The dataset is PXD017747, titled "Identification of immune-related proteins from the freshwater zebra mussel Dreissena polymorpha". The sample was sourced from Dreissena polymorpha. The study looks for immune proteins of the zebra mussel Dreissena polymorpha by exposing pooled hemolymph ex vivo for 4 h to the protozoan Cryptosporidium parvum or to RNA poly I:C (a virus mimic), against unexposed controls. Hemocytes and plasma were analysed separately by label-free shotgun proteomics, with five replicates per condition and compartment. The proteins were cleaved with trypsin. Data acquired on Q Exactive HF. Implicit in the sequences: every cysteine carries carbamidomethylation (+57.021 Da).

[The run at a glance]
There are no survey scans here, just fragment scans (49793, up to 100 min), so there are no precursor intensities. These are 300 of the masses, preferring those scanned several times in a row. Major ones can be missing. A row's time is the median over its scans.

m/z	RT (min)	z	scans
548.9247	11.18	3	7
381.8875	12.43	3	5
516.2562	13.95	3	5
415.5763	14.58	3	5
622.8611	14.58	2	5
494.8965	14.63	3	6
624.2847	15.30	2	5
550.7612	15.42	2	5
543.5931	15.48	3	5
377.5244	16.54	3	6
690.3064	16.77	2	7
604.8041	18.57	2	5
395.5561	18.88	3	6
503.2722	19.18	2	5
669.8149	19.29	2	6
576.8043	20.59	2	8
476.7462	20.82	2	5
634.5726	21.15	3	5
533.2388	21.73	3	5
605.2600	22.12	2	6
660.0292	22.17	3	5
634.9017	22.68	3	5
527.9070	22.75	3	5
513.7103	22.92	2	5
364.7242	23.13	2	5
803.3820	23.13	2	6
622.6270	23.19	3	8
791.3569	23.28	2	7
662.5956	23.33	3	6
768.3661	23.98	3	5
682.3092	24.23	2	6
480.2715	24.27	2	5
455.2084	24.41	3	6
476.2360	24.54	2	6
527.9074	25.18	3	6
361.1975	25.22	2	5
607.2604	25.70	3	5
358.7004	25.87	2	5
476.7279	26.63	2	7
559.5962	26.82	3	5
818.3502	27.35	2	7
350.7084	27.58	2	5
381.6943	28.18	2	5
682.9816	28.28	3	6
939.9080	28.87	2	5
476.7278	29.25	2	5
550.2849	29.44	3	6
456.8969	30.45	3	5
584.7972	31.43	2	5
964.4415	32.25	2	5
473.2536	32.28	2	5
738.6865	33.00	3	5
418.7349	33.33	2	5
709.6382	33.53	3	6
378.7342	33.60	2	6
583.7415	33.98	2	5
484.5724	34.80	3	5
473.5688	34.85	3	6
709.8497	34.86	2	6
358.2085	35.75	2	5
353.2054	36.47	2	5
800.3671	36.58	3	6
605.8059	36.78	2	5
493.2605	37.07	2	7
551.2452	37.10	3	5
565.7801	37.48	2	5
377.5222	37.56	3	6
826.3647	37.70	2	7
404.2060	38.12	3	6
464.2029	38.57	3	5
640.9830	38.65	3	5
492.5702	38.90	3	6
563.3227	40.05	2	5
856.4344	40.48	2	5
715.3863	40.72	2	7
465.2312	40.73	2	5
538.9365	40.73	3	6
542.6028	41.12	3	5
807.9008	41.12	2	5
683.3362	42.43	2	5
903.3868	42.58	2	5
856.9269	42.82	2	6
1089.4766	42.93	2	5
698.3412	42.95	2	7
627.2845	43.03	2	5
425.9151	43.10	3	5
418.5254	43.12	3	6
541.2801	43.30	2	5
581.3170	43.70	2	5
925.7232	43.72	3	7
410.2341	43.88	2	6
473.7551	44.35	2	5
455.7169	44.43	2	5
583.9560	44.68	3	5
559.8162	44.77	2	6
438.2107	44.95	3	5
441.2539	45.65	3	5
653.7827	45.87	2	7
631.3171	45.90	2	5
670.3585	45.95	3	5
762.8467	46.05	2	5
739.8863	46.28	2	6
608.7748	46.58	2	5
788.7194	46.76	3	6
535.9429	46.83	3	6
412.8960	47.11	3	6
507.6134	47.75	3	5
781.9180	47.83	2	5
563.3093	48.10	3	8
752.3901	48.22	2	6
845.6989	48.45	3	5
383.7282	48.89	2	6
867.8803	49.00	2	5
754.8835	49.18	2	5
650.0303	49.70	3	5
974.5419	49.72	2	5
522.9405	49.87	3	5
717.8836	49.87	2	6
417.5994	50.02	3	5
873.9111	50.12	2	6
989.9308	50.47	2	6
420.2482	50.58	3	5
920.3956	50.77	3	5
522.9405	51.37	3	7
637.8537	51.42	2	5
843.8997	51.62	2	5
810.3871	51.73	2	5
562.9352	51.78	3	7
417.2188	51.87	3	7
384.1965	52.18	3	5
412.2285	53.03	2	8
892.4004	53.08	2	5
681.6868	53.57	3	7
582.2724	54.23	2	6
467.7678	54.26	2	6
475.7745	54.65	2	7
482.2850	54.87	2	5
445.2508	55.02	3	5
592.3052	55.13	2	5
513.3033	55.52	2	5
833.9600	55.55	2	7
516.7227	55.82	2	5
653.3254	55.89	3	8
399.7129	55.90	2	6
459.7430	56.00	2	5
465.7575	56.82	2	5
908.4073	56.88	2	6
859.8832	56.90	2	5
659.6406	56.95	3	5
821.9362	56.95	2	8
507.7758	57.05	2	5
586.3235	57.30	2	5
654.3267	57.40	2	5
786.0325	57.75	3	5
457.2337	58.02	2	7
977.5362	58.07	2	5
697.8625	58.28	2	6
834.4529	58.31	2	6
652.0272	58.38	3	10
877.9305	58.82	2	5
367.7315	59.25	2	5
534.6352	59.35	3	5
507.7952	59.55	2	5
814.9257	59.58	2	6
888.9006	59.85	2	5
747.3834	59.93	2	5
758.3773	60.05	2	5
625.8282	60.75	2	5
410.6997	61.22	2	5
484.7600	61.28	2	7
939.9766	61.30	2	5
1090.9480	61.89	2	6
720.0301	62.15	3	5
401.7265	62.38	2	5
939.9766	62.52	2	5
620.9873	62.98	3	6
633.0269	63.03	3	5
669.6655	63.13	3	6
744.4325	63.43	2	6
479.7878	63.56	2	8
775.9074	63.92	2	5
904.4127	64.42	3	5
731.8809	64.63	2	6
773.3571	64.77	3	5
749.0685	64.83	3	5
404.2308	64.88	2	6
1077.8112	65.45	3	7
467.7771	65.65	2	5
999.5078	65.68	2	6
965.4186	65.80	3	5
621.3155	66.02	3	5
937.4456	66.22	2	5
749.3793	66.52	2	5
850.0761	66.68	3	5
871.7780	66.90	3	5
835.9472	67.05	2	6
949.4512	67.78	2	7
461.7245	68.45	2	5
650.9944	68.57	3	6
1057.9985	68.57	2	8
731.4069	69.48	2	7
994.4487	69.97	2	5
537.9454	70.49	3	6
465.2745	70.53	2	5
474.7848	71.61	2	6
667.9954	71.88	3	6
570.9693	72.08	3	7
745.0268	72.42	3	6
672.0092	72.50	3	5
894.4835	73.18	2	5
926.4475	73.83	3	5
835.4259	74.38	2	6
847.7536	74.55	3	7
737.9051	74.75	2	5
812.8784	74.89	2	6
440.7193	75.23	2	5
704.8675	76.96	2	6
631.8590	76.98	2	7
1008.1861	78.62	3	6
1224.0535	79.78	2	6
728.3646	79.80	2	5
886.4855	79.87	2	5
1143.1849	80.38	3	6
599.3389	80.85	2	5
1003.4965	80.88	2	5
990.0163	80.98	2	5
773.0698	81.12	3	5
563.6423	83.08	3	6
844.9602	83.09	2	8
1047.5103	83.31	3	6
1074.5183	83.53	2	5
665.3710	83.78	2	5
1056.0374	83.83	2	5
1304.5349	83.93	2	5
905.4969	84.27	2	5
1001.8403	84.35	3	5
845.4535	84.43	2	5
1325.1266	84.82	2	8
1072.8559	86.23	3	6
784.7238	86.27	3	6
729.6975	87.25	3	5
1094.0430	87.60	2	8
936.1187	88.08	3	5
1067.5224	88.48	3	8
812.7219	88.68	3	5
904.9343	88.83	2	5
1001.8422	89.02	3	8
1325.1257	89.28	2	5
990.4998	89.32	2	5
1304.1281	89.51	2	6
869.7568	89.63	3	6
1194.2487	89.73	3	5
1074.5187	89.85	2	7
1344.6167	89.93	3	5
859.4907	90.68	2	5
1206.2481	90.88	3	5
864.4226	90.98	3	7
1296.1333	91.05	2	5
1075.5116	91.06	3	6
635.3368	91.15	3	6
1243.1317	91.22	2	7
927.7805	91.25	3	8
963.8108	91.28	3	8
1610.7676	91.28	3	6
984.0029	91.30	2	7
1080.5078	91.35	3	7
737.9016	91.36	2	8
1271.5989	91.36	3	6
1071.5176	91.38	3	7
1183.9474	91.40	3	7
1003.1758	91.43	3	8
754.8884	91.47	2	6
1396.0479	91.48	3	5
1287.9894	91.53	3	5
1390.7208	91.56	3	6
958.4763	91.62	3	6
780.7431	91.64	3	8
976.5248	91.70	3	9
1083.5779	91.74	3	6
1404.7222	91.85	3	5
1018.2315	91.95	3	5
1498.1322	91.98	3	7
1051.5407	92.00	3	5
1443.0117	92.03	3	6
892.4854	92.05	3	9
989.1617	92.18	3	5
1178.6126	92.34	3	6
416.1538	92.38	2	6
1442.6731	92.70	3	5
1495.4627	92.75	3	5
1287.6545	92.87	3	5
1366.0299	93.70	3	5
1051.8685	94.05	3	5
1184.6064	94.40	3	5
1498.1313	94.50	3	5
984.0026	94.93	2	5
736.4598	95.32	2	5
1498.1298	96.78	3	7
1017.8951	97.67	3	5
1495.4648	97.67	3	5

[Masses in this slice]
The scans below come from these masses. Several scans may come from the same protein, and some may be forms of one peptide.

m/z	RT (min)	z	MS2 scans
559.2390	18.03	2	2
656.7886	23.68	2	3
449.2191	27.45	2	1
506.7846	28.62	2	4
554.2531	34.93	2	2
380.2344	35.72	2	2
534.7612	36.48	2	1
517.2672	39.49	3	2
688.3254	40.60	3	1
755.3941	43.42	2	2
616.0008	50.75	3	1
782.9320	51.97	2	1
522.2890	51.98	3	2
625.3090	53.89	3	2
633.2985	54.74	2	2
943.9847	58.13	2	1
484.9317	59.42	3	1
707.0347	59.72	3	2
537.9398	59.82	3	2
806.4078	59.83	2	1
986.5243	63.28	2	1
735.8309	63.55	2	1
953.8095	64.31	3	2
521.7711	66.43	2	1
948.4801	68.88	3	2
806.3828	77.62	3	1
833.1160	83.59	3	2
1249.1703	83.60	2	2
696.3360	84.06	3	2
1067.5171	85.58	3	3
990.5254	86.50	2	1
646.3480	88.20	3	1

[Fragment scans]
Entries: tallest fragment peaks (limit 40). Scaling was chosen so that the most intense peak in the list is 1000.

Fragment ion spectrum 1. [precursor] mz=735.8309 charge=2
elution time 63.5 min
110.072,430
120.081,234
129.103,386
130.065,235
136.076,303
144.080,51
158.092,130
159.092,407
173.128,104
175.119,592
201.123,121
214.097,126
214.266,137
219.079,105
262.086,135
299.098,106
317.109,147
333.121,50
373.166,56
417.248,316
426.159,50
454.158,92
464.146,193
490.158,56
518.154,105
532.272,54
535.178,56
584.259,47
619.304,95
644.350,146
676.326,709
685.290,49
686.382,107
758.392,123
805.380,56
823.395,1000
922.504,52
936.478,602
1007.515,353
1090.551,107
Suggested sequence: DSNM[Oxidation]ALFGSDLER 0.99
Source protein: Actin-modulator (DPMN_005511, A0A9D4MQI3)
Annotation: y7 (823.395) | y6 (676.326) | y8 (936.478) | y1 (175.119) | y9 (1007.515) | y3 (417.248) | imm(F) (120.081) | b4 (464.146) | b3 (317.109) | int(NM[Oxidation]) (262.086) | y1-17 (158.092) | y10-64 (1090.551) | b3-18 (299.098) | b5-17 (518.154) | int(M[Oxidation]A) (219.079) | y5 (619.304) | y7-18 (805.380) | b5 (535.178) | y4 (532.272) | int(NM[Oxidation]A) (333.121)

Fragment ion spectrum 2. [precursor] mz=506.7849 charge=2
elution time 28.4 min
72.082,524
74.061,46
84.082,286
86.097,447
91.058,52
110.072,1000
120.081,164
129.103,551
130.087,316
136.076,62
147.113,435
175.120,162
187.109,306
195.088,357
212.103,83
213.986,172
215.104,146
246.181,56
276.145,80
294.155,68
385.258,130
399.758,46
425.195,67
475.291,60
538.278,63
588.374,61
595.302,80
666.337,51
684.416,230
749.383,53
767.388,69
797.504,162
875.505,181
Suggested sequence: HGVMIGATVK 0.99
Source protein: phosphoenolpyruvate carboxykinase (GTP) (DPMN_174514, A0A9D4E6I1)
Annotation: imm(H) (110.072) | y1-18 (129.103) | imm(V) (72.082) | imm(L/I) (86.097) | y1 (147.113) | b2 (195.088) | y1-17 (130.087) | imm(K-17) (84.082) | y9 (875.505) | b3-18 (276.145) | b6 (595.302) | b8 (767.388) | b3 (294.155) | b4 (425.195) | b5 (538.278) | y6 (588.374) | y5 (475.291) | y2 (246.181) | b8-18 (749.383) | b7 (666.337) | imm(T) (74.061)

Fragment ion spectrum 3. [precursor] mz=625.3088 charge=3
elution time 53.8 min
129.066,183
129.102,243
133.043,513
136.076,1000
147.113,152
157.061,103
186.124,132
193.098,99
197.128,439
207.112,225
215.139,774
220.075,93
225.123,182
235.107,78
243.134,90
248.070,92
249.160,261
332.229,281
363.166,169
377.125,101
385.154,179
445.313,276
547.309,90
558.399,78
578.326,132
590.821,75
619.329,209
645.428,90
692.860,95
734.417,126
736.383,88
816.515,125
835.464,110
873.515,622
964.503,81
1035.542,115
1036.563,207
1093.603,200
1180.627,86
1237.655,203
Suggested sequence: EICSFGSGYGGNSILGKK 0.50 or EICSFGSGYGGNSLLGKK 0.50
The I/L forms fit the peaks equally well.
Source protein: phosphoenolpyruvate carboxykinase (GTP) (DPMN_174514, A0A9D4E6I1)
Annotation (top candidate): imm(Y) (136.076) | a2 (215.139) | y9 (873.515) | imm(C(cam)) (133.043) | y3 (332.229) | y4 (445.313) | y1-18 (129.102) | int(SF-28) (207.112) | y13^2 (619.329) | y10 (1036.563) | y13 (1237.655) | y11 (1093.603) | b2-18 (225.123) | b3-18 (385.154) | y1 (147.113) | int(GK) (186.124) | y14^2 (692.860) | int(CS-28) (220.075) | int(CS) (248.070) | b2 (243.134) | y11^2 (547.309) | y6 (645.428) | y15^2 (736.383) | y12 (1180.627) | int(SF) (235.107) | y5 (558.399) | y12^2 (590.821)

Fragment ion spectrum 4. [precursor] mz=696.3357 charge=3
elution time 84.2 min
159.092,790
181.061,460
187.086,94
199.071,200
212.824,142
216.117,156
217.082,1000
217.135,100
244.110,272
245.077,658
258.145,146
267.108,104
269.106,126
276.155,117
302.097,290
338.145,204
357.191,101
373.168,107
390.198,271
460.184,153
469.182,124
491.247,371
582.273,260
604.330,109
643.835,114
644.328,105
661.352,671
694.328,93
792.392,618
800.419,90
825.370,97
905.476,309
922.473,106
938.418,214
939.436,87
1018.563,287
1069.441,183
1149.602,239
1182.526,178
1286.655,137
Suggested sequence: DEGWLAEHMLIMGLTNEK 0.99
Source protein: phosphoenolpyruvate carboxykinase (GTP) (DPMN_174514, A0A9D4E6I1)
Annotation: a2 (217.082) | imm(W) (159.092) | y6 (661.352) | b2 (245.077) | y7 (792.392) | y4 (491.247) | y8 (905.476) | b3 (302.097) | y9 (1018.563) | int(GW) (244.110) | y3 (390.198) | y10 (1149.602) | int(AEH) (338.145) | b9 (1069.441) | b10 (1182.526) | y2-18 (258.145) | y11 (1286.655) | int(HM) (269.106) | y2 (276.155) | y11^2 (643.835) | y5 (604.330) | y3-17 (373.168) | y6-17 (644.328) | int(EH) (267.108) | int(GWL) (357.191) | y14^2 (800.419)

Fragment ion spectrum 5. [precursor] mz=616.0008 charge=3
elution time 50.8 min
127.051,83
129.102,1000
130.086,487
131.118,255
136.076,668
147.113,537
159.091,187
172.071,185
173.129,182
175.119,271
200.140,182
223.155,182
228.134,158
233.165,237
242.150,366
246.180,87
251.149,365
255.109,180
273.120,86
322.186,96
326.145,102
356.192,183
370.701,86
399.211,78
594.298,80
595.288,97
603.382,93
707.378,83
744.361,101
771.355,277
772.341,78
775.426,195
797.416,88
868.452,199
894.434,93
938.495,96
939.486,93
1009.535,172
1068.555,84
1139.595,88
Suggested sequence: GNTALHIASLAGHEDIVK 0.99
Source protein: Ankyrin (DPMN_032706, A0A9D4RKC4)
Annotation: y1-18 (129.102) | y1 (147.113) | y1-17 (130.086) | int(LAG) (242.150) | y8 (868.452) | b2 (172.071) | b3-18 (255.109) | b4-18 (326.145) | b15^2 (744.361) | int(ALH) (322.186) | y7 (797.416) | y11 (1139.595) | y2 (246.180) | b3 (273.120) | y6^2 (370.701) | y10 (1068.555) | b7 (707.378) | b6 (594.298) | y7^2 (399.211)

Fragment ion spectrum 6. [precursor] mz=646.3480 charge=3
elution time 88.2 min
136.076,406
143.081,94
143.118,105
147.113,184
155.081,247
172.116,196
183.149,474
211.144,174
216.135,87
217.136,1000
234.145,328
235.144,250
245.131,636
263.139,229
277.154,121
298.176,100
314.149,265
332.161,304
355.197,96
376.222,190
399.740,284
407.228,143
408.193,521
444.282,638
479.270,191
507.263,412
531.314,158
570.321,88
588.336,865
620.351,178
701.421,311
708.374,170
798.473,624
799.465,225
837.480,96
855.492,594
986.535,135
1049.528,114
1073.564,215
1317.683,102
Suggested sequence: MLYVIPFSMGPIGSPLSK 0.99
Source protein: phosphoenolpyruvate carboxykinase (GTP) (DPMN_174514, A0A9D4E6I1)
Annotation: a2 (217.136) | y6 (588.336) | y4 (444.282) | b2 (245.131) | y8 (798.473) | y9 (855.492) | b3 (408.193) | int(IP-28) (183.149) | b4 (507.263) | imm(Y) (136.076) | y2 (234.145) | y7 (701.421) | int(PFS) (332.161) | y8^2 (399.740) | int(PFS-18) (314.149) | int(YV-28) (235.144) | int(GP) (155.081) | int(YV) (263.139) | y11 (1073.564) | a4 (479.270) | int(LYV) (376.222) | y1 (147.113) | b5 (620.351) | int(IP) (211.144) | y5 (531.314) | y10 (986.535) | int(LY) (277.154) | y13 (1317.683) | int(SPL) (298.176) | y9-18 (837.480) | int(PIGS) (355.197) | y6-18 (570.321) | y2-18 (216.135)

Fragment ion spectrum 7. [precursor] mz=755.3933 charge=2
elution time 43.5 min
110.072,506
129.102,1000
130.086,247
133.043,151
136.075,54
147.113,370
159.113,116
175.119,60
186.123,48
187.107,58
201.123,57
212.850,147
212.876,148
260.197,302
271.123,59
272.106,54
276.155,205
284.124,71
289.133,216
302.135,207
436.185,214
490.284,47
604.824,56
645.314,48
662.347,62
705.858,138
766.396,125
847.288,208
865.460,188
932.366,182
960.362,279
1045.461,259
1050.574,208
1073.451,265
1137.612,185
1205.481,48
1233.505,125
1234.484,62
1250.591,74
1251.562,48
Suggested sequence: VSDASGKVEFTELK 0.99
Source protein: Actin-modulator (DPMN_005511, A0A9D4MQI3)
Annotation: y1-18 (129.102) | y1 (147.113) | y2 (260.197) | y1-17 (130.086) | y9 (1050.574) | b3 (302.135) | y7 (865.460) | y10 (1137.612) | y13^2 (705.858) | y6 (766.396) | a2 (159.113) | b12 (1250.591) | b3-18 (284.124) | y12^2 (662.347) | b2 (187.107) | y11^2 (604.824) | b7 (645.314) | y4 (490.284)

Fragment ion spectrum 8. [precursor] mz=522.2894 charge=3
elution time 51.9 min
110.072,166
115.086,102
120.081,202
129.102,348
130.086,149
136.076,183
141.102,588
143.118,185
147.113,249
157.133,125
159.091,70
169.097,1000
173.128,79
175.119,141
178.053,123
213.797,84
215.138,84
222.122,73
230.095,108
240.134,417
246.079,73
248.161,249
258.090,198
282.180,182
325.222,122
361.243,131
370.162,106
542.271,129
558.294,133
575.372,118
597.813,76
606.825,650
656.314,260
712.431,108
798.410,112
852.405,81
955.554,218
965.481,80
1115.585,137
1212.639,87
Suggested sequence: APALPCGSVHTILTK 0.99
Source protein: C3/C5 convertase (DPMN_149288, A0A9D4FB33)
Annotation: b2 (169.097) | y11^2 (606.825) | a2 (141.102) | b3 (240.134) | y1-18 (129.102) | y1 (147.113) | y2 (248.161) | y9 (955.554) | int(PC) (258.090) | int(PAL) (282.180) | imm(H) (110.072) | y1-17 (130.086) | y10 (1115.585) | y10^2 (558.294) | y3 (361.243) | y5 (575.372) | y6 (712.431) | int(PC-28) (230.095) | y11 (1212.639) | int(TI) (215.138) | y11-18^2 (597.813) | b3-18 (222.122)

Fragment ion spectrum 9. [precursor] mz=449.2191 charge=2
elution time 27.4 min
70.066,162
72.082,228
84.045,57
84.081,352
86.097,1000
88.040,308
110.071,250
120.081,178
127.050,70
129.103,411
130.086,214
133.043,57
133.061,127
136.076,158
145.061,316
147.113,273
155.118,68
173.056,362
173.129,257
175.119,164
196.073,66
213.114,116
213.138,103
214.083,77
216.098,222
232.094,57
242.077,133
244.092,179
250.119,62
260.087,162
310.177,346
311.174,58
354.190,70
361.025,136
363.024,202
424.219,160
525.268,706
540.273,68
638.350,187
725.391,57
Suggested sequence: DGSITNYK 0.99
Source protein: C3/C5 convertase (DPMN_149288, A0A9D4FB33)
Annotation: imm(L/I) (86.097) | y4 (525.268) | y1-18 (129.103) | b2 (173.056) | imm(K-17) (84.081) | y2 (310.177) | a2 (145.061) | a1 (88.040) | y1 (147.113) | int(TN) (216.098) | y1-17 (130.086) | y5 (638.350) | b3 (260.087) | y3 (424.219) | imm(Y) (136.076) | b3-18 (242.077) | y6-18^2 (354.190) | y6 (725.391) | a3 (232.094)

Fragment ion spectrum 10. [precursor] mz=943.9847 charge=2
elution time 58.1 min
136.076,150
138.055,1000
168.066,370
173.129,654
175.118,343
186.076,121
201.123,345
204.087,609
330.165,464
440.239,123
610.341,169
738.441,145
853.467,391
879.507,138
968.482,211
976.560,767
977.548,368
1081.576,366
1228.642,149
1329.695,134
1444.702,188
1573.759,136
Suggested sequence: TVELDTFLDDKAVQHR 0.99
Source protein: Actin-modulator (DPMN_005511, A0A9D4MQI3)
Annotation: a2 (173.129) | b3 (330.165) | y7 (853.467) | y9 (1081.576) | b2 (201.123) | y1 (175.118) | y8 (968.482) | y12 (1444.702) | y5 (610.341) | y10 (1228.642) | y6 (738.441) | y11 (1329.695) | y3 (440.239)

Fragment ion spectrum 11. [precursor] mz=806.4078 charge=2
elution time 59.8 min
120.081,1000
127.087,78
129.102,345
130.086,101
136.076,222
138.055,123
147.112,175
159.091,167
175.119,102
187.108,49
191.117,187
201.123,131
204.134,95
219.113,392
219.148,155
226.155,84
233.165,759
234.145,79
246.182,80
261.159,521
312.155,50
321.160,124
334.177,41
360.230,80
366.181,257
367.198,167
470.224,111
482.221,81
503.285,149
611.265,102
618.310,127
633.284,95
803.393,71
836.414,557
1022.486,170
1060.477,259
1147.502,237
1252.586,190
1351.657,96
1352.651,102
Suggested sequence: FIVTEWPKEDYGK 0.99
Source protein: Actin-modulator (DPMN_005511, A0A9D4MQI3)
Annotation: imm(F) (120.081) | a2 (233.165) | y7 (836.414) | b2 (261.159) | y1-18 (129.102) | imm(Y) (136.076) | y10 (1252.586) | y1 (147.112) | y8 (1022.486) | y3 (367.198) | imm(W) (159.091) | int(VT) (201.123) | int(PKED) (470.224) | y5 (611.265) | y11 M+1 (1352.651) | y1-17 (130.086) | y11 (1351.657) | y2 (204.134) | int(PKEDY) (633.284) | int(PK) (226.155) | y4 (482.221) | b3 (360.230) | y2-17 (187.108)

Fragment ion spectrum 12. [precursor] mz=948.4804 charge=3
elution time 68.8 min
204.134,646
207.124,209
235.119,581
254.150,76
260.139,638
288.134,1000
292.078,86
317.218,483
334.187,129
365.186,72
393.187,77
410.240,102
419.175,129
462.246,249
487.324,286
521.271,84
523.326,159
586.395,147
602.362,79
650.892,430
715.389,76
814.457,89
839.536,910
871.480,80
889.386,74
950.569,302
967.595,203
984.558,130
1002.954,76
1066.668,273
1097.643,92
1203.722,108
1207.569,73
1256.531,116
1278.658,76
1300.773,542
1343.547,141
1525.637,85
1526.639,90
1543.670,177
Suggested sequence: TWMCTEQKYDTVPHVQPGVVGILGK 0.99
Source protein: phosphoenolpyruvate carboxykinase (GTP) (DPMN_174514, A0A9D4E6I1)
Annotation: b2 (288.134) | y9 (839.536) | y2 (204.134) | a2 (260.139) | int(PH) (235.119) | y13 (1300.773) | y3 (317.218) | y13^2 (650.892) | y10-17 (950.569) | y5 (487.324) | y11 (1066.668) | int(PHVQ) (462.246) | int(PH-28) (207.124) | y10 (967.595) | b12 (1543.670) | int(PGVVGI) (523.326) | y6 (586.395) | b10 (1343.547) | int(VPH) (334.187) | b3 (419.175) | y12 (1203.722) | int(PGVVG) (410.240) | b12-17 (1526.639) | int(MC) (292.078) | b12-18 (1525.637) | y12^2 (602.362) | y23^2 (1278.658) | int(PGV) (254.150) | b16^2 (1002.954) | b14^2 (889.386) | b21^2 (1207.569)

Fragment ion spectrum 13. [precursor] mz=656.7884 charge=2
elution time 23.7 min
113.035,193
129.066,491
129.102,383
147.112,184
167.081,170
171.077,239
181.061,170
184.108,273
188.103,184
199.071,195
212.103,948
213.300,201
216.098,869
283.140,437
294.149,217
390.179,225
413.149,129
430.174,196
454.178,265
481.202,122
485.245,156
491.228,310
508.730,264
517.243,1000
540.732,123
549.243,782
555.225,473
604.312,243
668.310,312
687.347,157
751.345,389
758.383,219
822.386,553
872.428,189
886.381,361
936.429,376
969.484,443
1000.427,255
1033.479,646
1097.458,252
Suggested sequence: TNPNAM[Oxidation]LTCM[Oxidation]K 0.99
Source protein: phosphoenolpyruvate carboxykinase (GTP) (DPMN_174514, A0A9D4E6I1)
Annotation: y9-64^2 (517.243) | b2 (216.098) | y9^2 (549.243) | y9-64 (1033.479) | y7-64 (822.386) | y4 (555.225) | int(PNA) (283.140) | y6-64 (751.345) | y1-18 (129.102) | y8-64 (936.429) | y7 (886.381) | y5 (668.310) | y4-64 (491.228) | y3 (454.178) | y8 (1000.427) | y5-64 (604.312) | y3-64 (390.179) | y2 (294.149) | int(PNAM[Oxidation]) (430.174) | b2-17 (199.071) | a2 (188.103) | y1 (147.112) | y9-17^2 (540.732) | b5-17 (481.202)

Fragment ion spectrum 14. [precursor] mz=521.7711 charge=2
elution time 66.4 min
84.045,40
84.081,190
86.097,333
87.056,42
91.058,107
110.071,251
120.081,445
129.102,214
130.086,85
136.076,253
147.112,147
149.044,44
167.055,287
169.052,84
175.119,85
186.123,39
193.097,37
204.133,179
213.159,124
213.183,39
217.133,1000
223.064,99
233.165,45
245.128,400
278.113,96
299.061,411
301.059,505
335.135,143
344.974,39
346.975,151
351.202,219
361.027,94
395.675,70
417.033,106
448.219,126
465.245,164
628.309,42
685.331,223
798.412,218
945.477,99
Suggested sequence: PFLGYNFGK 0.99
Source protein: phosphoenolpyruvate carboxykinase (GTP) (DPMN_174514, A0A9D4E6I1)
Annotation: a2 (217.133) | imm(F) (120.081) | b2 (245.128) | imm(L/I) (86.097) | imm(Y) (136.076) | y6 (685.331) | y3 (351.202) | y7 (798.412) | y1-18 (129.102) | imm(K-17) (84.081) | y2 (204.133) | y4 (465.245) | y1 (147.112) | int(GYN) (335.135) | y4-17 (448.219) | y8 (945.477) | int(YN) (278.113) | y1-17 (130.086) | imm(N) (87.056) | y5 (628.309) | y2-18 (186.123)

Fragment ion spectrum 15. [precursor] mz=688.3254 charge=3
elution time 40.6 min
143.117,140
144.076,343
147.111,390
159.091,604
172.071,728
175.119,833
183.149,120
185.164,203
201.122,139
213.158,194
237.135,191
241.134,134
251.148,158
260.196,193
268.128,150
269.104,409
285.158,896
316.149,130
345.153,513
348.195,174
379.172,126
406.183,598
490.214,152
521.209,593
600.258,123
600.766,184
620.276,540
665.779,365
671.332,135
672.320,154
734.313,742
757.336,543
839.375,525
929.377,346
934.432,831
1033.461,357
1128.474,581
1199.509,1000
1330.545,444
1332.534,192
Suggested sequence: NGLTPLHMAAQGDHVDCAR 0.99
Source protein: Ankyrin (DPMN_032706, A0A9D4RKC4)
Annotation: y11 (1199.509) | b3 (285.158) | y1 (175.119) | y13^2 (734.313) | b2 (172.071) | y3 (406.183) | y4 (521.209) | y10 (1128.474) | y6 (757.336) | y5 (620.276) | y15^2 (839.375) | y12 (1330.545) | int(HM) (269.104) | y12^2 (665.779) | y8 (929.377) | a2 (144.076) | int(LH) (251.148) | b3-17 (268.128) | y6^2 (379.172) | y11^2 (600.258)

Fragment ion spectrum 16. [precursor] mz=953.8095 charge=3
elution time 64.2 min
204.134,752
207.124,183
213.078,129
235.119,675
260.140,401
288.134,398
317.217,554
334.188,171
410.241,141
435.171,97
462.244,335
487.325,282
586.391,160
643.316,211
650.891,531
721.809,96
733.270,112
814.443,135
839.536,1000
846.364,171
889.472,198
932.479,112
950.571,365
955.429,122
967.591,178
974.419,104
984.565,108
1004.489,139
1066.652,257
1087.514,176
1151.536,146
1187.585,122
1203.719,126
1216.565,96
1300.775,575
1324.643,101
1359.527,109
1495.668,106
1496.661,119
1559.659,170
Against scan 12, the neutral mass is about 15.99 Da heavier. Shared peaks include scan 12's y5, y6, y9, y10, y11, y12, y13 and y13^2. Shifted by that mass: scan 12's b3 to 435.171, b10 to 1359.527, b12 to 1559.659.
Suggested sequence: TWM[Oxidation]CTEQKYDTVPHVQPGVVGILGK 0.99
Source protein: phosphoenolpyruvate carboxykinase (GTP) (DPMN_174514, A0A9D4E6I1)
Annotation: y9 (839.536) | y2 (204.134) | int(PH) (235.119) | y13 (1300.775) | y3 (317.217) | y13^2 (650.891) | a2 (260.140) | b2 (288.134) | y10-17 (950.571) | int(PHVQ) (462.244) | y5 (487.325) | y11 (1066.652) | int(PH-28) (207.124) | y10 (967.591) | int(VPH) (334.188) | b12 (1559.659) | y6 (586.391) | int(PGVVG) (410.241) | y12 (1203.719) | precursor-64^3 (932.479) | b10 (1359.527) | b3 (435.171)

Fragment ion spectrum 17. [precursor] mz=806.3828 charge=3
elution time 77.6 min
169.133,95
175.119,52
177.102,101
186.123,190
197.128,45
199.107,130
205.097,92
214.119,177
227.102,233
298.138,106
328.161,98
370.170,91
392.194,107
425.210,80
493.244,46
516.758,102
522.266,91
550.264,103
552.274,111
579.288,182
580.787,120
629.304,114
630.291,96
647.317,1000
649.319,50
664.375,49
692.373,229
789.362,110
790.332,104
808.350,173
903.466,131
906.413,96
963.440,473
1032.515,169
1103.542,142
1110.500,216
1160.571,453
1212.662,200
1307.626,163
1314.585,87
Suggested sequence: DGVLHGINPEAGFFGVCPGTNMK 0.98
Source protein: phosphoenolpyruvate carboxykinase (GTP) (DPMN_174514, A0A9D4E6I1)
Annotation: y6 (647.317) | y9 (963.440) | b12 (1160.571) | int(PE) (227.102) | b7 (692.373) | y10 (1110.500) | b6 (579.288) | b10 (1032.515) | b13 (1307.626) | b11 (1103.542) | b9 (903.466) | int(PE-28) (199.107) | b12^2 (580.787) | y6-18 (629.304) | b11^2 (552.274) | y3 (392.194) | int(PEA) (298.138) | y7-17 (790.332) | y5 (550.264) | b10^2 (516.758) | int(GF-28) (177.102) | y8 (906.413) | y6-17 (630.291) | int(GF) (205.097) | b5 (522.266) | int(PGTN) (370.170) | y12 (1314.585) | a7 (664.375) | y4 (493.244)

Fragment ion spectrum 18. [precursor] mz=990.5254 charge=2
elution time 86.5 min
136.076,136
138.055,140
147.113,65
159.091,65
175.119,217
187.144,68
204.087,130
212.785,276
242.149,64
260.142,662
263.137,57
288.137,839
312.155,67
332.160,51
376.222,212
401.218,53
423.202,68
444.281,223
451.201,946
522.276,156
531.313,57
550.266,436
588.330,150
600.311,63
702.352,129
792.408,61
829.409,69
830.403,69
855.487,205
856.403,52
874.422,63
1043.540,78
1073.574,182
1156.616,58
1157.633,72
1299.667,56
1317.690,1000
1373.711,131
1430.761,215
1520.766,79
Relative to scan 6, this peptide measures about 43.01 Da heavier. Shared peaks include scan 6's y1, y4, y5, y6, y9, y11 and y13. Shifted by that mass: scan 6's b2 to 288.137, b3 to 451.201, b4 to 550.266.
Suggested sequence: [Carbamyl]-MLYVIPFSMGPIGSPLSK 0.85
Source protein: phosphoenolpyruvate carboxykinase (GTP) (DPMN_174514, A0A9D4E6I1)
Annotation: y13 (1317.690) | b3 (451.201) | b2 (288.137) | a2 (260.142) | b4 (550.266) | y4 (444.281) | y14 (1430.761) | int(LYV) (376.222) | y9 (855.487) | y11 (1073.574) | a4 (522.276) | y6 (588.330) | imm(Y) (136.076) | a3 (423.202) | y1 (147.113) | y5 (531.313) | int(YV) (263.137) | y13-18 (1299.667) | int(PFS) (332.160)

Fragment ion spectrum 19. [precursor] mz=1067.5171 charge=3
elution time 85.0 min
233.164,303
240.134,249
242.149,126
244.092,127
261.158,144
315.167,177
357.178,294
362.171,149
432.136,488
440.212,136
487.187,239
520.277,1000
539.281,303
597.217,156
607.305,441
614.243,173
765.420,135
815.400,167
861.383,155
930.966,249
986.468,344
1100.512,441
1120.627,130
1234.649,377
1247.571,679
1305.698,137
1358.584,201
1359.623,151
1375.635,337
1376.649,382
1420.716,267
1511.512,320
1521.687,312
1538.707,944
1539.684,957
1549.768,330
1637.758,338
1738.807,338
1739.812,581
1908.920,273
Suggested sequence: SLNSDDVFILDAGLTVYQFNGNHASPFEK picked at isotope +2 0.90
Source protein: Actin-modulator (DPMN_005511, A0A9D4MQI3)
Annotation: y4 (520.277) | y13 (1538.707) | y11 (1247.571) | y15 M+1 (1739.812) | int(NSDD) (432.136) | y5 (607.305) | y10 (1100.512) | y12 M+1 (1376.649) | y9 (986.468) | y15 (1738.807) | y14 (1637.758) | y12 (1375.635) | y13-17 (1521.687) | int(FI-28) (233.164) | int(LDAG) (357.178) | y17 (1908.920) | b3 (315.167) | b6-18 (614.243) | y7 (815.400) | y15-17^2 (861.383) | int(DVF) (362.171) | int(FI) (261.158) | int(DAG) (244.092) | int(AGL) (242.149)

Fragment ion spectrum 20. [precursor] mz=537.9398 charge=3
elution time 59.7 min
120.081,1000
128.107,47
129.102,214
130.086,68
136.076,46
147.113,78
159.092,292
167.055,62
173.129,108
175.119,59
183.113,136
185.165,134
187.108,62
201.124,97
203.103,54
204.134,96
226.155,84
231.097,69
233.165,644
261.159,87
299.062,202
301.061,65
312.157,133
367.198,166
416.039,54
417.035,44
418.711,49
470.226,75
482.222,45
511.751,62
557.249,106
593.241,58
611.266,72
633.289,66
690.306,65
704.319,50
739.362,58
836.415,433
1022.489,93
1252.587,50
The same neutral mass as scan 11, in a different charge state and at about the same time. Shared peaks include that scan's y1, y2, y3, y4, y5, y7, y8 and y10.
Suggested sequence: FIVTEWPKEDYGK 0.99
Source protein: Actin-modulator (DPMN_005511, A0A9D4MQI3)
Annotation: imm(F) (120.081) | a2 (233.165) | y7 (836.415) | imm(W) (159.092) | y1-18 (129.102) | y3 (367.198) | int(VT-18) (183.113) | int(VT-28) (173.129) | int(VT) (201.124) | y2 (204.134) | y8 (1022.489) | b2 (261.159) | int(PK) (226.155) | y1 (147.113) | int(PKED) (470.226) | y5 (611.266) | int(TE) (231.097) | y1-17 (130.086) | int(PKEDY) (633.289) | int(PKEDYG) (690.306) | y8^2 (511.751) | y2-17 (187.108) | y6 (739.362) | int(TE-28) (203.103) | y10 (1252.587) | y7^2 (418.711) | imm(Y) (136.076) | y4 (482.222)

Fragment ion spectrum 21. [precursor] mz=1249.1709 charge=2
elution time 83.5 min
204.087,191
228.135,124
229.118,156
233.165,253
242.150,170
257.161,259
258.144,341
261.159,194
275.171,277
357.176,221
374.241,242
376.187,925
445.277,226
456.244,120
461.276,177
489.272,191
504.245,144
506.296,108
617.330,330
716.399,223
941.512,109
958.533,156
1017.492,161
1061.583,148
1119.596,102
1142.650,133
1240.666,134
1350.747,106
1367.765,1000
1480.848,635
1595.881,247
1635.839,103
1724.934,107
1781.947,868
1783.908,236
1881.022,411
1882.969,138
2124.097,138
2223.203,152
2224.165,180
Suggested sequence: FLDLQVGEDLPQAIRDELAVQK 0.99
Source protein: phosphoenolpyruvate carboxykinase (GTP) (DPMN_174514, A0A9D4E6I1)
Annotation: y12 (1367.765) | b3 (376.187) | y16 (1781.947) | y13 (1480.848) | y17 (1881.022) | y2-17 (258.144) | b5 (617.330) | y2 (275.171) | y2-18 (257.161) | a2 (233.165) | y14 (1595.881) | y3 (374.241) | y4 (445.277) | b6 (716.399) | int(DLQ) (357.176) | b2 (261.159) | b4 (489.272) | a4 (461.276) | int(LQ) (242.150) | b9 (1017.492) | int(LD) (229.118) | y8 (958.533) | y19^2 (1061.583) | b19 (2124.097) | precursor-17^2 (1240.666) | y10 (1142.650) | int(QV) (228.135) | int(DLQV) (456.244) | y8-17 (941.512) | y15 (1724.934) | y12-17 (1350.747)

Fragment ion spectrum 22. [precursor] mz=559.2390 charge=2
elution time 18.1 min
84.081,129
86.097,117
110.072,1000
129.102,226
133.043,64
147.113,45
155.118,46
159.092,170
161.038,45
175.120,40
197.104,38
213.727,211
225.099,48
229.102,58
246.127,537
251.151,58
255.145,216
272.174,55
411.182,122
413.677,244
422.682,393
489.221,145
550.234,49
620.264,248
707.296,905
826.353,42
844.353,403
Suggested sequence: CLHSMGCPR 0.99
Source protein: phosphoenolpyruvate carboxykinase (GTP) (DPMN_174514, A0A9D4E6I1)
Annotation: imm(H) (110.072) | y6 (707.296) | a2 (246.127) | y7 (844.353) | y7^2 (422.682) | y5 (620.264) | y7-18^2 (413.677) | y2-17 (255.145) | y4 (489.221) | b3 (411.182) | imm(L/I) (86.097) | a1 (133.043) | int(LH) (251.151) | y2 (272.174) | precursor-18^2 (550.234) | int(HS) (225.099) | y7-18 (826.353) | y1 (175.120) | int(HS-28) (197.104)

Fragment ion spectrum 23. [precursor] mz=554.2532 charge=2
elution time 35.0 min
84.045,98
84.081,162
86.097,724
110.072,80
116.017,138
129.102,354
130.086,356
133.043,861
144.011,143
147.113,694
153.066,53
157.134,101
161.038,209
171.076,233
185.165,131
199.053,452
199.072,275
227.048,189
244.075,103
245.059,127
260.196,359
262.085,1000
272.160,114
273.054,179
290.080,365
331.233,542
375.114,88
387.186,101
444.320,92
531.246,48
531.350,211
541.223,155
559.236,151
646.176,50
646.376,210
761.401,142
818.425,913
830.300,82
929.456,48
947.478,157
Suggested sequence: CEGDDSIAIK 0.99
Source protein: phosphoenolpyruvate carboxykinase (GTP) (DPMN_174514, A0A9D4E6I1)
Annotation: a2 (262.085) | y8 (818.425) | a1 (133.043) | imm(L/I) (86.097) | y1 (147.113) | y3 (331.233) | b2 (290.080) | y2 (260.196) | y1-17 (130.086) | y1-18 (129.102) | y5 (531.350) | y6 (646.376) | imm(K-17) (84.081) | y7 (761.401) | int(SIA) (272.160) | int(DSIA) (387.186) | imm(E-18) (84.045) | y4 (444.320) | int(GDDS) (375.114) | b8-18 (830.300) | b6-18 (646.176) | y9-18 (929.456)

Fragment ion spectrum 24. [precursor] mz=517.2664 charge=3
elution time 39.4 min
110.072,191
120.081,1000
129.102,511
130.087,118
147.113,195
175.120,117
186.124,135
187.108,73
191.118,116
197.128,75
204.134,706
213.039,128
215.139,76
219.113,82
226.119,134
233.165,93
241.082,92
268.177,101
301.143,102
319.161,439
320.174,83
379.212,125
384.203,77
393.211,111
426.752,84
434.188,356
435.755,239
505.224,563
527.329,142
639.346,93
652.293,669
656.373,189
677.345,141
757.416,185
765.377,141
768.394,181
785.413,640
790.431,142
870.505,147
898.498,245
Suggested sequence: KRIEEELFADDGK 0.99
Source protein: phosphoenolpyruvate carboxykinase (GTP) (DPMN_174514, A0A9D4E6I1)
Annotation: imm(F) (120.081) | y2 (204.134) | y6 (652.293) | b6 (785.413) | y5 (505.224) | y1-18 (129.102) | y3 (319.161) | y4 (434.188) | b7 (898.498) | y1 (147.113) | b5 (656.373) | a6 (757.416) | b6-17 (768.394) | a7 (870.505) | b4 (527.329) | y7 (765.377) | y2-18 (186.124) | y1-17 (130.087) | int(FA-28) (191.118) | b6^2 (393.211) | b2-17 (268.177) | b5-17 (639.346) | b5-17^2 (320.174) | int(FA) (219.113) | b6-18^2 (384.203) | y2-17 (187.108)

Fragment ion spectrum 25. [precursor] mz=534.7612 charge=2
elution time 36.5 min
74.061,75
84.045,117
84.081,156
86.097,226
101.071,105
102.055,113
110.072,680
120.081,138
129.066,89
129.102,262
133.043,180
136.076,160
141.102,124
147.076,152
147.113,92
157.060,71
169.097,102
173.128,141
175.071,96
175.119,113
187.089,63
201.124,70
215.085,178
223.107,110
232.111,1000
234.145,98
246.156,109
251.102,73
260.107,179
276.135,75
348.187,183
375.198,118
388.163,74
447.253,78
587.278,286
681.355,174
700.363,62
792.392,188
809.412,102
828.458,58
Suggested sequence: not identified

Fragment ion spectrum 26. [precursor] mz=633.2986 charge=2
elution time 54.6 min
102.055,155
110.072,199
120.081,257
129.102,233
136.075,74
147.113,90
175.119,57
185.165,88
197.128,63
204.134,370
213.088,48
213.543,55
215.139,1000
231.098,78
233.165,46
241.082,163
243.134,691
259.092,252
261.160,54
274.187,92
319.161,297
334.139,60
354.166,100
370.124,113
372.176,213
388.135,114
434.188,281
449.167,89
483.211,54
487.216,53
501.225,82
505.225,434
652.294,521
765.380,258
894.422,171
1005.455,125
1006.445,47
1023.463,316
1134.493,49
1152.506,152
Against scan 24, the neutral mass is about 284.19 Da lighter. The peaks in common include that scan's y1, y2, y3, y4, y5, y6 and y7. Moved by the same mass: scan 24's b4 to 243.134 (b2 here), b5 to 372.176 (b3 here).
Suggested sequence: IEEELFADDGK 0.99
Source protein: phosphoenolpyruvate carboxykinase (GTP) (DPMN_174514, A0A9D4E6I1)
Annotation: a2 (215.139) | b2 (243.134) | y6 (652.294) | y5 (505.225) | y2 (204.134) | y9 (1023.463) | y3 (319.161) | y4 (434.188) | y7 (765.380) | imm(F) (120.081) | int(EE) (259.092) | y1-18 (129.102) | b3 (372.176) | y8 (894.422) | int(EE-18) (241.082) | imm(E) (102.055) | y10 (1152.506) | y9-18 (1005.455) | int(EEE) (388.135) | int(EEE-18) (370.124) | b3-18 (354.166) | y1 (147.113) | int(FADD) (449.167) | int(EE-28) (231.098) | int(FAD) (334.139) | b4-18 (483.211) | int(LF) (261.160) | y5-18 (487.216) | y10-18 (1134.493) | y9-17 (1006.445) | int(LF-28) (233.165)

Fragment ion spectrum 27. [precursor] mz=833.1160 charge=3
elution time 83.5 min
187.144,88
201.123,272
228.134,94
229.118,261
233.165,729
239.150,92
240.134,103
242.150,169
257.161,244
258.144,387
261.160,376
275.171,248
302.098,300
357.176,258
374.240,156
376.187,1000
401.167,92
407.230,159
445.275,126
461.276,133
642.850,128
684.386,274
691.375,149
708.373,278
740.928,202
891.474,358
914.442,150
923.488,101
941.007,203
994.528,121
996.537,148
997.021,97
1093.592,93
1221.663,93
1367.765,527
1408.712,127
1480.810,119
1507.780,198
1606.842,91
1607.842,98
The same neutral mass as scan 21, in a different charge state and at about the same time. The peaks in common include that scan's b2, b3, y2, y3, y4 and y12.
Suggested sequence: FLDLQVGEDLPQAIRDELAVQK 0.90
Source protein: phosphoenolpyruvate carboxykinase (GTP) (DPMN_174514, A0A9D4E6I1)
Annotation: b3 (376.187) | a2 (233.165) | y12 (1367.765) | y2-17 (258.144) | b2 (261.160) | y16^2 (891.474) | int(GED) (302.098) | y12^2 (684.386) | int(LD-28) (201.123) | int(LD) (229.118) | int(DLQ) (357.176) | y2 (275.171) | y2-18 (257.161) | y17^2 (941.007) | y13^2 (740.928) | int(LQ) (242.150) | y3 (374.240) | b13-18 (1408.712) | y4 (445.275) | int(QV) (228.134) | int(VGED) (401.167)

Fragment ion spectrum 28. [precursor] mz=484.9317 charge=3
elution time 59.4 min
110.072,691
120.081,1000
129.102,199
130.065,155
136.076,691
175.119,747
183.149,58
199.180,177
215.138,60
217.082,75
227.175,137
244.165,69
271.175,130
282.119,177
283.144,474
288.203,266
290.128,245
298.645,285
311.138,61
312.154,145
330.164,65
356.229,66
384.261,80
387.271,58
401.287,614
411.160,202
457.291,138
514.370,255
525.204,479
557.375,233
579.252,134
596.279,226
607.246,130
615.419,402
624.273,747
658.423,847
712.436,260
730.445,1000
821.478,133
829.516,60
Suggested sequence: SGHENVVDTLLIR 0.99
Source protein: Ankyrin (DPMN_032706, A0A9D4RKC4)
Annotation: y6 (730.445) | y1 (175.119) | b6 (624.273) | imm(H) (110.072) | y3 (401.287) | b5 (525.204) | y5 (615.419) | y2 (288.203) | y6-18 (712.436) | y4 (514.370) | a6 (596.279) | b4 (411.160) | b3 (282.119) | int(LL-28) (199.180) | int(DTL-18) (312.154) | int(LL) (227.175) | b6-17 (607.246) | y2-17 (271.175) | y3-17 (384.261) | int(DT) (217.082) | int(DTL) (330.164) | y7 (829.516) | int(TL) (215.138)

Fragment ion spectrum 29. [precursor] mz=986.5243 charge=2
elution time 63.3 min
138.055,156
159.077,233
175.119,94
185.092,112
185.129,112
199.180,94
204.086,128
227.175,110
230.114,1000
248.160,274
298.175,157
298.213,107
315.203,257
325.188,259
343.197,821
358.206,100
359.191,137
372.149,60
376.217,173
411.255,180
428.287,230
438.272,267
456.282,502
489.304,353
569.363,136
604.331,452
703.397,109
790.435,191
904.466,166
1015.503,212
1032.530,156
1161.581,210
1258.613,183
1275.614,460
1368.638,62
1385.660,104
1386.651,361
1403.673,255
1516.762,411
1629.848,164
Suggested sequence: SAALLLQNEQNSVDLQTK 0.99
Source protein: Ankyrin (DPMN_032706, A0A9D4RKC4)
Annotation: b3 (230.114) | b4 (343.197) | b5 (456.282) | y11 (1275.614) | y5 (604.331) | y13 (1516.762) | y12-17 (1386.651) | y4 (489.304) | y2 (248.160) | b5-18 (438.272) | b4-18 (325.188) | a4 (315.203) | y12 (1403.673) | b2 (159.077) | a5 (428.287) | y9-17 (1015.503) | y10 (1161.581) | y7 (790.435) | y3 (376.217) | y8 (904.466) | y14 (1629.848) | y9 (1032.530) | y3-17 (359.191) | b6 (569.363) | int(AL) (185.129) | int(LL) (227.175) | y6 (703.397) | int(ALL) (298.213) | y12-18 (1385.660) | y3-18 (358.206) | int(LL-28) (199.180) | int(QNE) (372.149)

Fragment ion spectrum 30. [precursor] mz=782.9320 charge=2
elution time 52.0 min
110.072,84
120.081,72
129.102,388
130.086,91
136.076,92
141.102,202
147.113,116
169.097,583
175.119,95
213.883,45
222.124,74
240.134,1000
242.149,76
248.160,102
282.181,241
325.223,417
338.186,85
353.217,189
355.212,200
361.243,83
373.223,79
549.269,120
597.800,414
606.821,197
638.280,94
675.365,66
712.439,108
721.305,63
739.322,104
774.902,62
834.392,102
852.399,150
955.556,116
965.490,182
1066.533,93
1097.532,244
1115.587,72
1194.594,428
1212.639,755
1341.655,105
Same neutral mass as scan 8, in a different charge state and at about the same time. Recurring here: that scan's y1, y2, y3, y6, y9, y10, y11 and y11^2.
Suggested sequence: APALPCGSVHTILTK 0.99
Source protein: C3/C5 convertase (DPMN_149288, A0A9D4FB33)
Annotation: b3 (240.134) | y11 (1212.639) | b2 (169.097) | a4 (325.223) | y1-18 (129.102) | int(PAL) (282.181) | a2 (141.102) | y11^2 (606.821) | b4 (353.217) | y9 (955.556) | y1 (147.113) | y6 (712.439) | y2 (248.160) | y1-17 (130.086) | imm(H) (110.072) | y3 (361.243) | b3-18 (222.124) | y10 (1115.587)
Looks chimeric with: KPFPPGSSINGFYR (2+), giving y1 (175.119) | b3 (373.223) | y10 (1097.532) | y11 (1194.594) | y12 (1341.655)

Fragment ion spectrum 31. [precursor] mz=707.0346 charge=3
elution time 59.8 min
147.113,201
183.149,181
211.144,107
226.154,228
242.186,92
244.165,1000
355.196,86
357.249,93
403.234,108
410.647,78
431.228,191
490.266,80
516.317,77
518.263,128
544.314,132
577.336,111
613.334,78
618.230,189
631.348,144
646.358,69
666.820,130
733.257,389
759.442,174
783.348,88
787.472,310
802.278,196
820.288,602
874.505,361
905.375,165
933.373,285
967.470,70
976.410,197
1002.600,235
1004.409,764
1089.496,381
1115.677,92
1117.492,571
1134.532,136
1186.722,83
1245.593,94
Suggested sequence: RCEGDDSIAIKSPIGYLPK 0.99
Source protein: phosphoenolpyruvate carboxykinase (GTP) (DPMN_174514, A0A9D4E6I1)
Annotation: y2 (244.165) | b9 (1004.409) | b7 (820.288) | b10 (1117.492) | b6 (733.257) | a10 (1089.496) | y8 (874.505) | y7 (787.472) | b8 (933.373) | y9 (1002.600) | y2-18 (226.154) | y1 (147.113) | a9 (976.410) | b7-18 (802.278) | int(PIGY) (431.228) | b5 (618.230) | int(PI-28) (183.149) | a8 (905.375) | int(PIGYL) (544.314) | b12^2 (666.820) | y5 (577.336) | int(PI) (211.144) | b11 (1245.593) | y3 (357.249) | y10 (1115.677) | int(IK) (242.186) | int(SPIG) (355.196) | y11 (1186.722) | b7^2 (410.647)

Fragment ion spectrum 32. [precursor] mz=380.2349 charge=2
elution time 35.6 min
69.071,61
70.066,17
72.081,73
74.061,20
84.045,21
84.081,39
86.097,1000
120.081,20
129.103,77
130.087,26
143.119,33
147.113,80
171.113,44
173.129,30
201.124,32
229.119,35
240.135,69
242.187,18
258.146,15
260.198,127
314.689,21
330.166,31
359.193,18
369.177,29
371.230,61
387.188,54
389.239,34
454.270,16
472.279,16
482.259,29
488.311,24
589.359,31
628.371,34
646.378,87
Suggested sequence: IGTVELK 0.99
Source protein: C3/C5 convertase (DPMN_149288, A0A9D4FB33)
Annotation: imm(L/I) (86.097) | y2 (260.198) | y6 (646.378) | y1 (147.113) | y1-18 (129.103) | imm(V) (72.081) | int(GTV-18) (240.135) | b4 (371.230) | int(GTVE) (387.188) | b2 (171.113) | imm(K-17) (84.081) | int(VE) (229.119) | y3 (389.239) | y6-18 (628.371) | a2 (143.119) | int(TV) (201.124) | y5 (589.359) | int(TVE) (330.166) | int(TV-28) (173.129) | b5-18 (482.259) | y1-17 (130.087) | y4 (488.311) | y6-18^2 (314.689) | imm(E-18) (84.045) | imm(T) (74.061) | y2-18 (242.187) | int(GTV) (258.146)

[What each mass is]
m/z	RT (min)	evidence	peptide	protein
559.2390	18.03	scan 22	CLHSMGCPR	phosphoenolpyruvate carboxykinase (GTP) (A0A9D4E6I1)
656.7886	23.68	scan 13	TNPNAM[Oxidation]LTCM[Oxidation]K	phosphoenolpyruvate carboxykinase (GTP) (A0A9D4E6I1)
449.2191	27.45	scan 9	DGSITNYK	C3/C5 convertase (A0A9D4FB33)
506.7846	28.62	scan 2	HGVMIGATVK	phosphoenolpyruvate carboxykinase (GTP) (A0A9D4E6I1)
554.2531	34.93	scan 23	CEGDDSIAIK	phosphoenolpyruvate carboxykinase (GTP) (A0A9D4E6I1)
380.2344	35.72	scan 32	IGTVELK	C3/C5 convertase (A0A9D4FB33)
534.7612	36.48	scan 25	unknown	-
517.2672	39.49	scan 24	KRIEEELFADDGK	phosphoenolpyruvate carboxykinase (GTP) (A0A9D4E6I1)
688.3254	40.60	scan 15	NGLTPLHMAAQGDHVDCAR	Ankyrin (A0A9D4RKC4)
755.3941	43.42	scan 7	VSDASGKVEFTELK	Actin-modulator (A0A9D4MQI3)
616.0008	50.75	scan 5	GNTALHIASLAGHEDIVK	Ankyrin (A0A9D4RKC4)
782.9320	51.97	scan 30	APALPCGSVHTILTK	C3/C5 convertase (A0A9D4FB33)
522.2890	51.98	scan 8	APALPCGSVHTILTK	C3/C5 convertase (A0A9D4FB33)
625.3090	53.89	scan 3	EICSFGSGYGGNSILGKK (I or L uncertain)	phosphoenolpyruvate carboxykinase (GTP) (A0A9D4E6I1)
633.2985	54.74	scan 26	IEEELFADDGK	phosphoenolpyruvate carboxykinase (GTP) (A0A9D4E6I1)
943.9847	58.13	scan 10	TVELDTFLDDKAVQHR	Actin-modulator (A0A9D4MQI3)
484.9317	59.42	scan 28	SGHENVVDTLLIR	Ankyrin (A0A9D4RKC4)
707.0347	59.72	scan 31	RCEGDDSIAIKSPIGYLPK	phosphoenolpyruvate carboxykinase (GTP) (A0A9D4E6I1)
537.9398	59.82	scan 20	FIVTEWPKEDYGK	Actin-modulator (A0A9D4MQI3)
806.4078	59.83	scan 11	FIVTEWPKEDYGK	Actin-modulator (A0A9D4MQI3)
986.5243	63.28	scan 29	SAALLLQNEQNSVDLQTK	Ankyrin (A0A9D4RKC4)
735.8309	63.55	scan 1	DSNM[Oxidation]ALFGSDLER	Actin-modulator (A0A9D4MQI3)
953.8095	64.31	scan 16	TWM[Oxidation]CTEQKYDTVPHVQPGVVGILGK	phosphoenolpyruvate carboxykinase (GTP) (A0A9D4E6I1)
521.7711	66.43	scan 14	PFLGYNFGK	phosphoenolpyruvate carboxykinase (GTP) (A0A9D4E6I1)
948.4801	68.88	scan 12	TWMCTEQKYDTVPHVQPGVVGILGK	phosphoenolpyruvate carboxykinase (GTP) (A0A9D4E6I1)
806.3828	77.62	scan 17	DGVLHGINPEAGFFGVCPGTNMK	phosphoenolpyruvate carboxykinase (GTP) (A0A9D4E6I1)
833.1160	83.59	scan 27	FLDLQVGEDLPQAIRDELAVQK	phosphoenolpyruvate carboxykinase (GTP) (A0A9D4E6I1)
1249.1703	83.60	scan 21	FLDLQVGEDLPQAIRDELAVQK	phosphoenolpyruvate carboxykinase (GTP) (A0A9D4E6I1)
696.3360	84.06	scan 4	DEGWLAEHMLIMGLTNEK	phosphoenolpyruvate carboxykinase (GTP) (A0A9D4E6I1)
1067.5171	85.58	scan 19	SLNSDDVFILDAGLTVYQFNGNHASPFEK picked at isotope +2	Actin-modulator (A0A9D4MQI3)
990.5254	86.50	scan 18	[Carbamyl]-MLYVIPFSMGPIGSPLSK	phosphoenolpyruvate carboxykinase (GTP) (A0A9D4E6I1)
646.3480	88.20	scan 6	MLYVIPFSMGPIGSPLSK	phosphoenolpyruvate carboxykinase (GTP) (A0A9D4E6I1)

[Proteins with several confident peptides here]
- Scans 1, 7, 10, 11, 19 and 20: 5 peptides of Actin-modulator (DPMN_005511, A0A9D4MQI3). These scans cover residues 76-88, 118-130, 175-190, 251-279 and 339-352 of its 427 residues.
- Scans 2, 3, 4, 6, 12, 13, 14, 16, 17, 18, 21, 22, 23, 24, 26, 27 and 31: 14 peptides of phosphoenolpyruvate carboxykinase (GTP) (DPMN_174514, A0A9D4E6I1). These scans cover residues 110-134, 156-173, 212-220, 247-264, 277-294, 341-374, 473-482, 505-513, 563-581 and 616-650 of its 650 residues.
- Scans 5, 15, 28 and 29: 4 peptides of Ankyrin (DPMN_032706, A0A9D4RKC4). These scans cover residues 82-99, 192-209, 287-299 and 309-327 of its 1138 residues.
- Scans 8, 9, 30 and 32: 3 peptides of C3/C5 convertase (DPMN_149288, A0A9D4FB33). These scans cover residues 29-36, 452-466 and 529-535 of its 758 residues.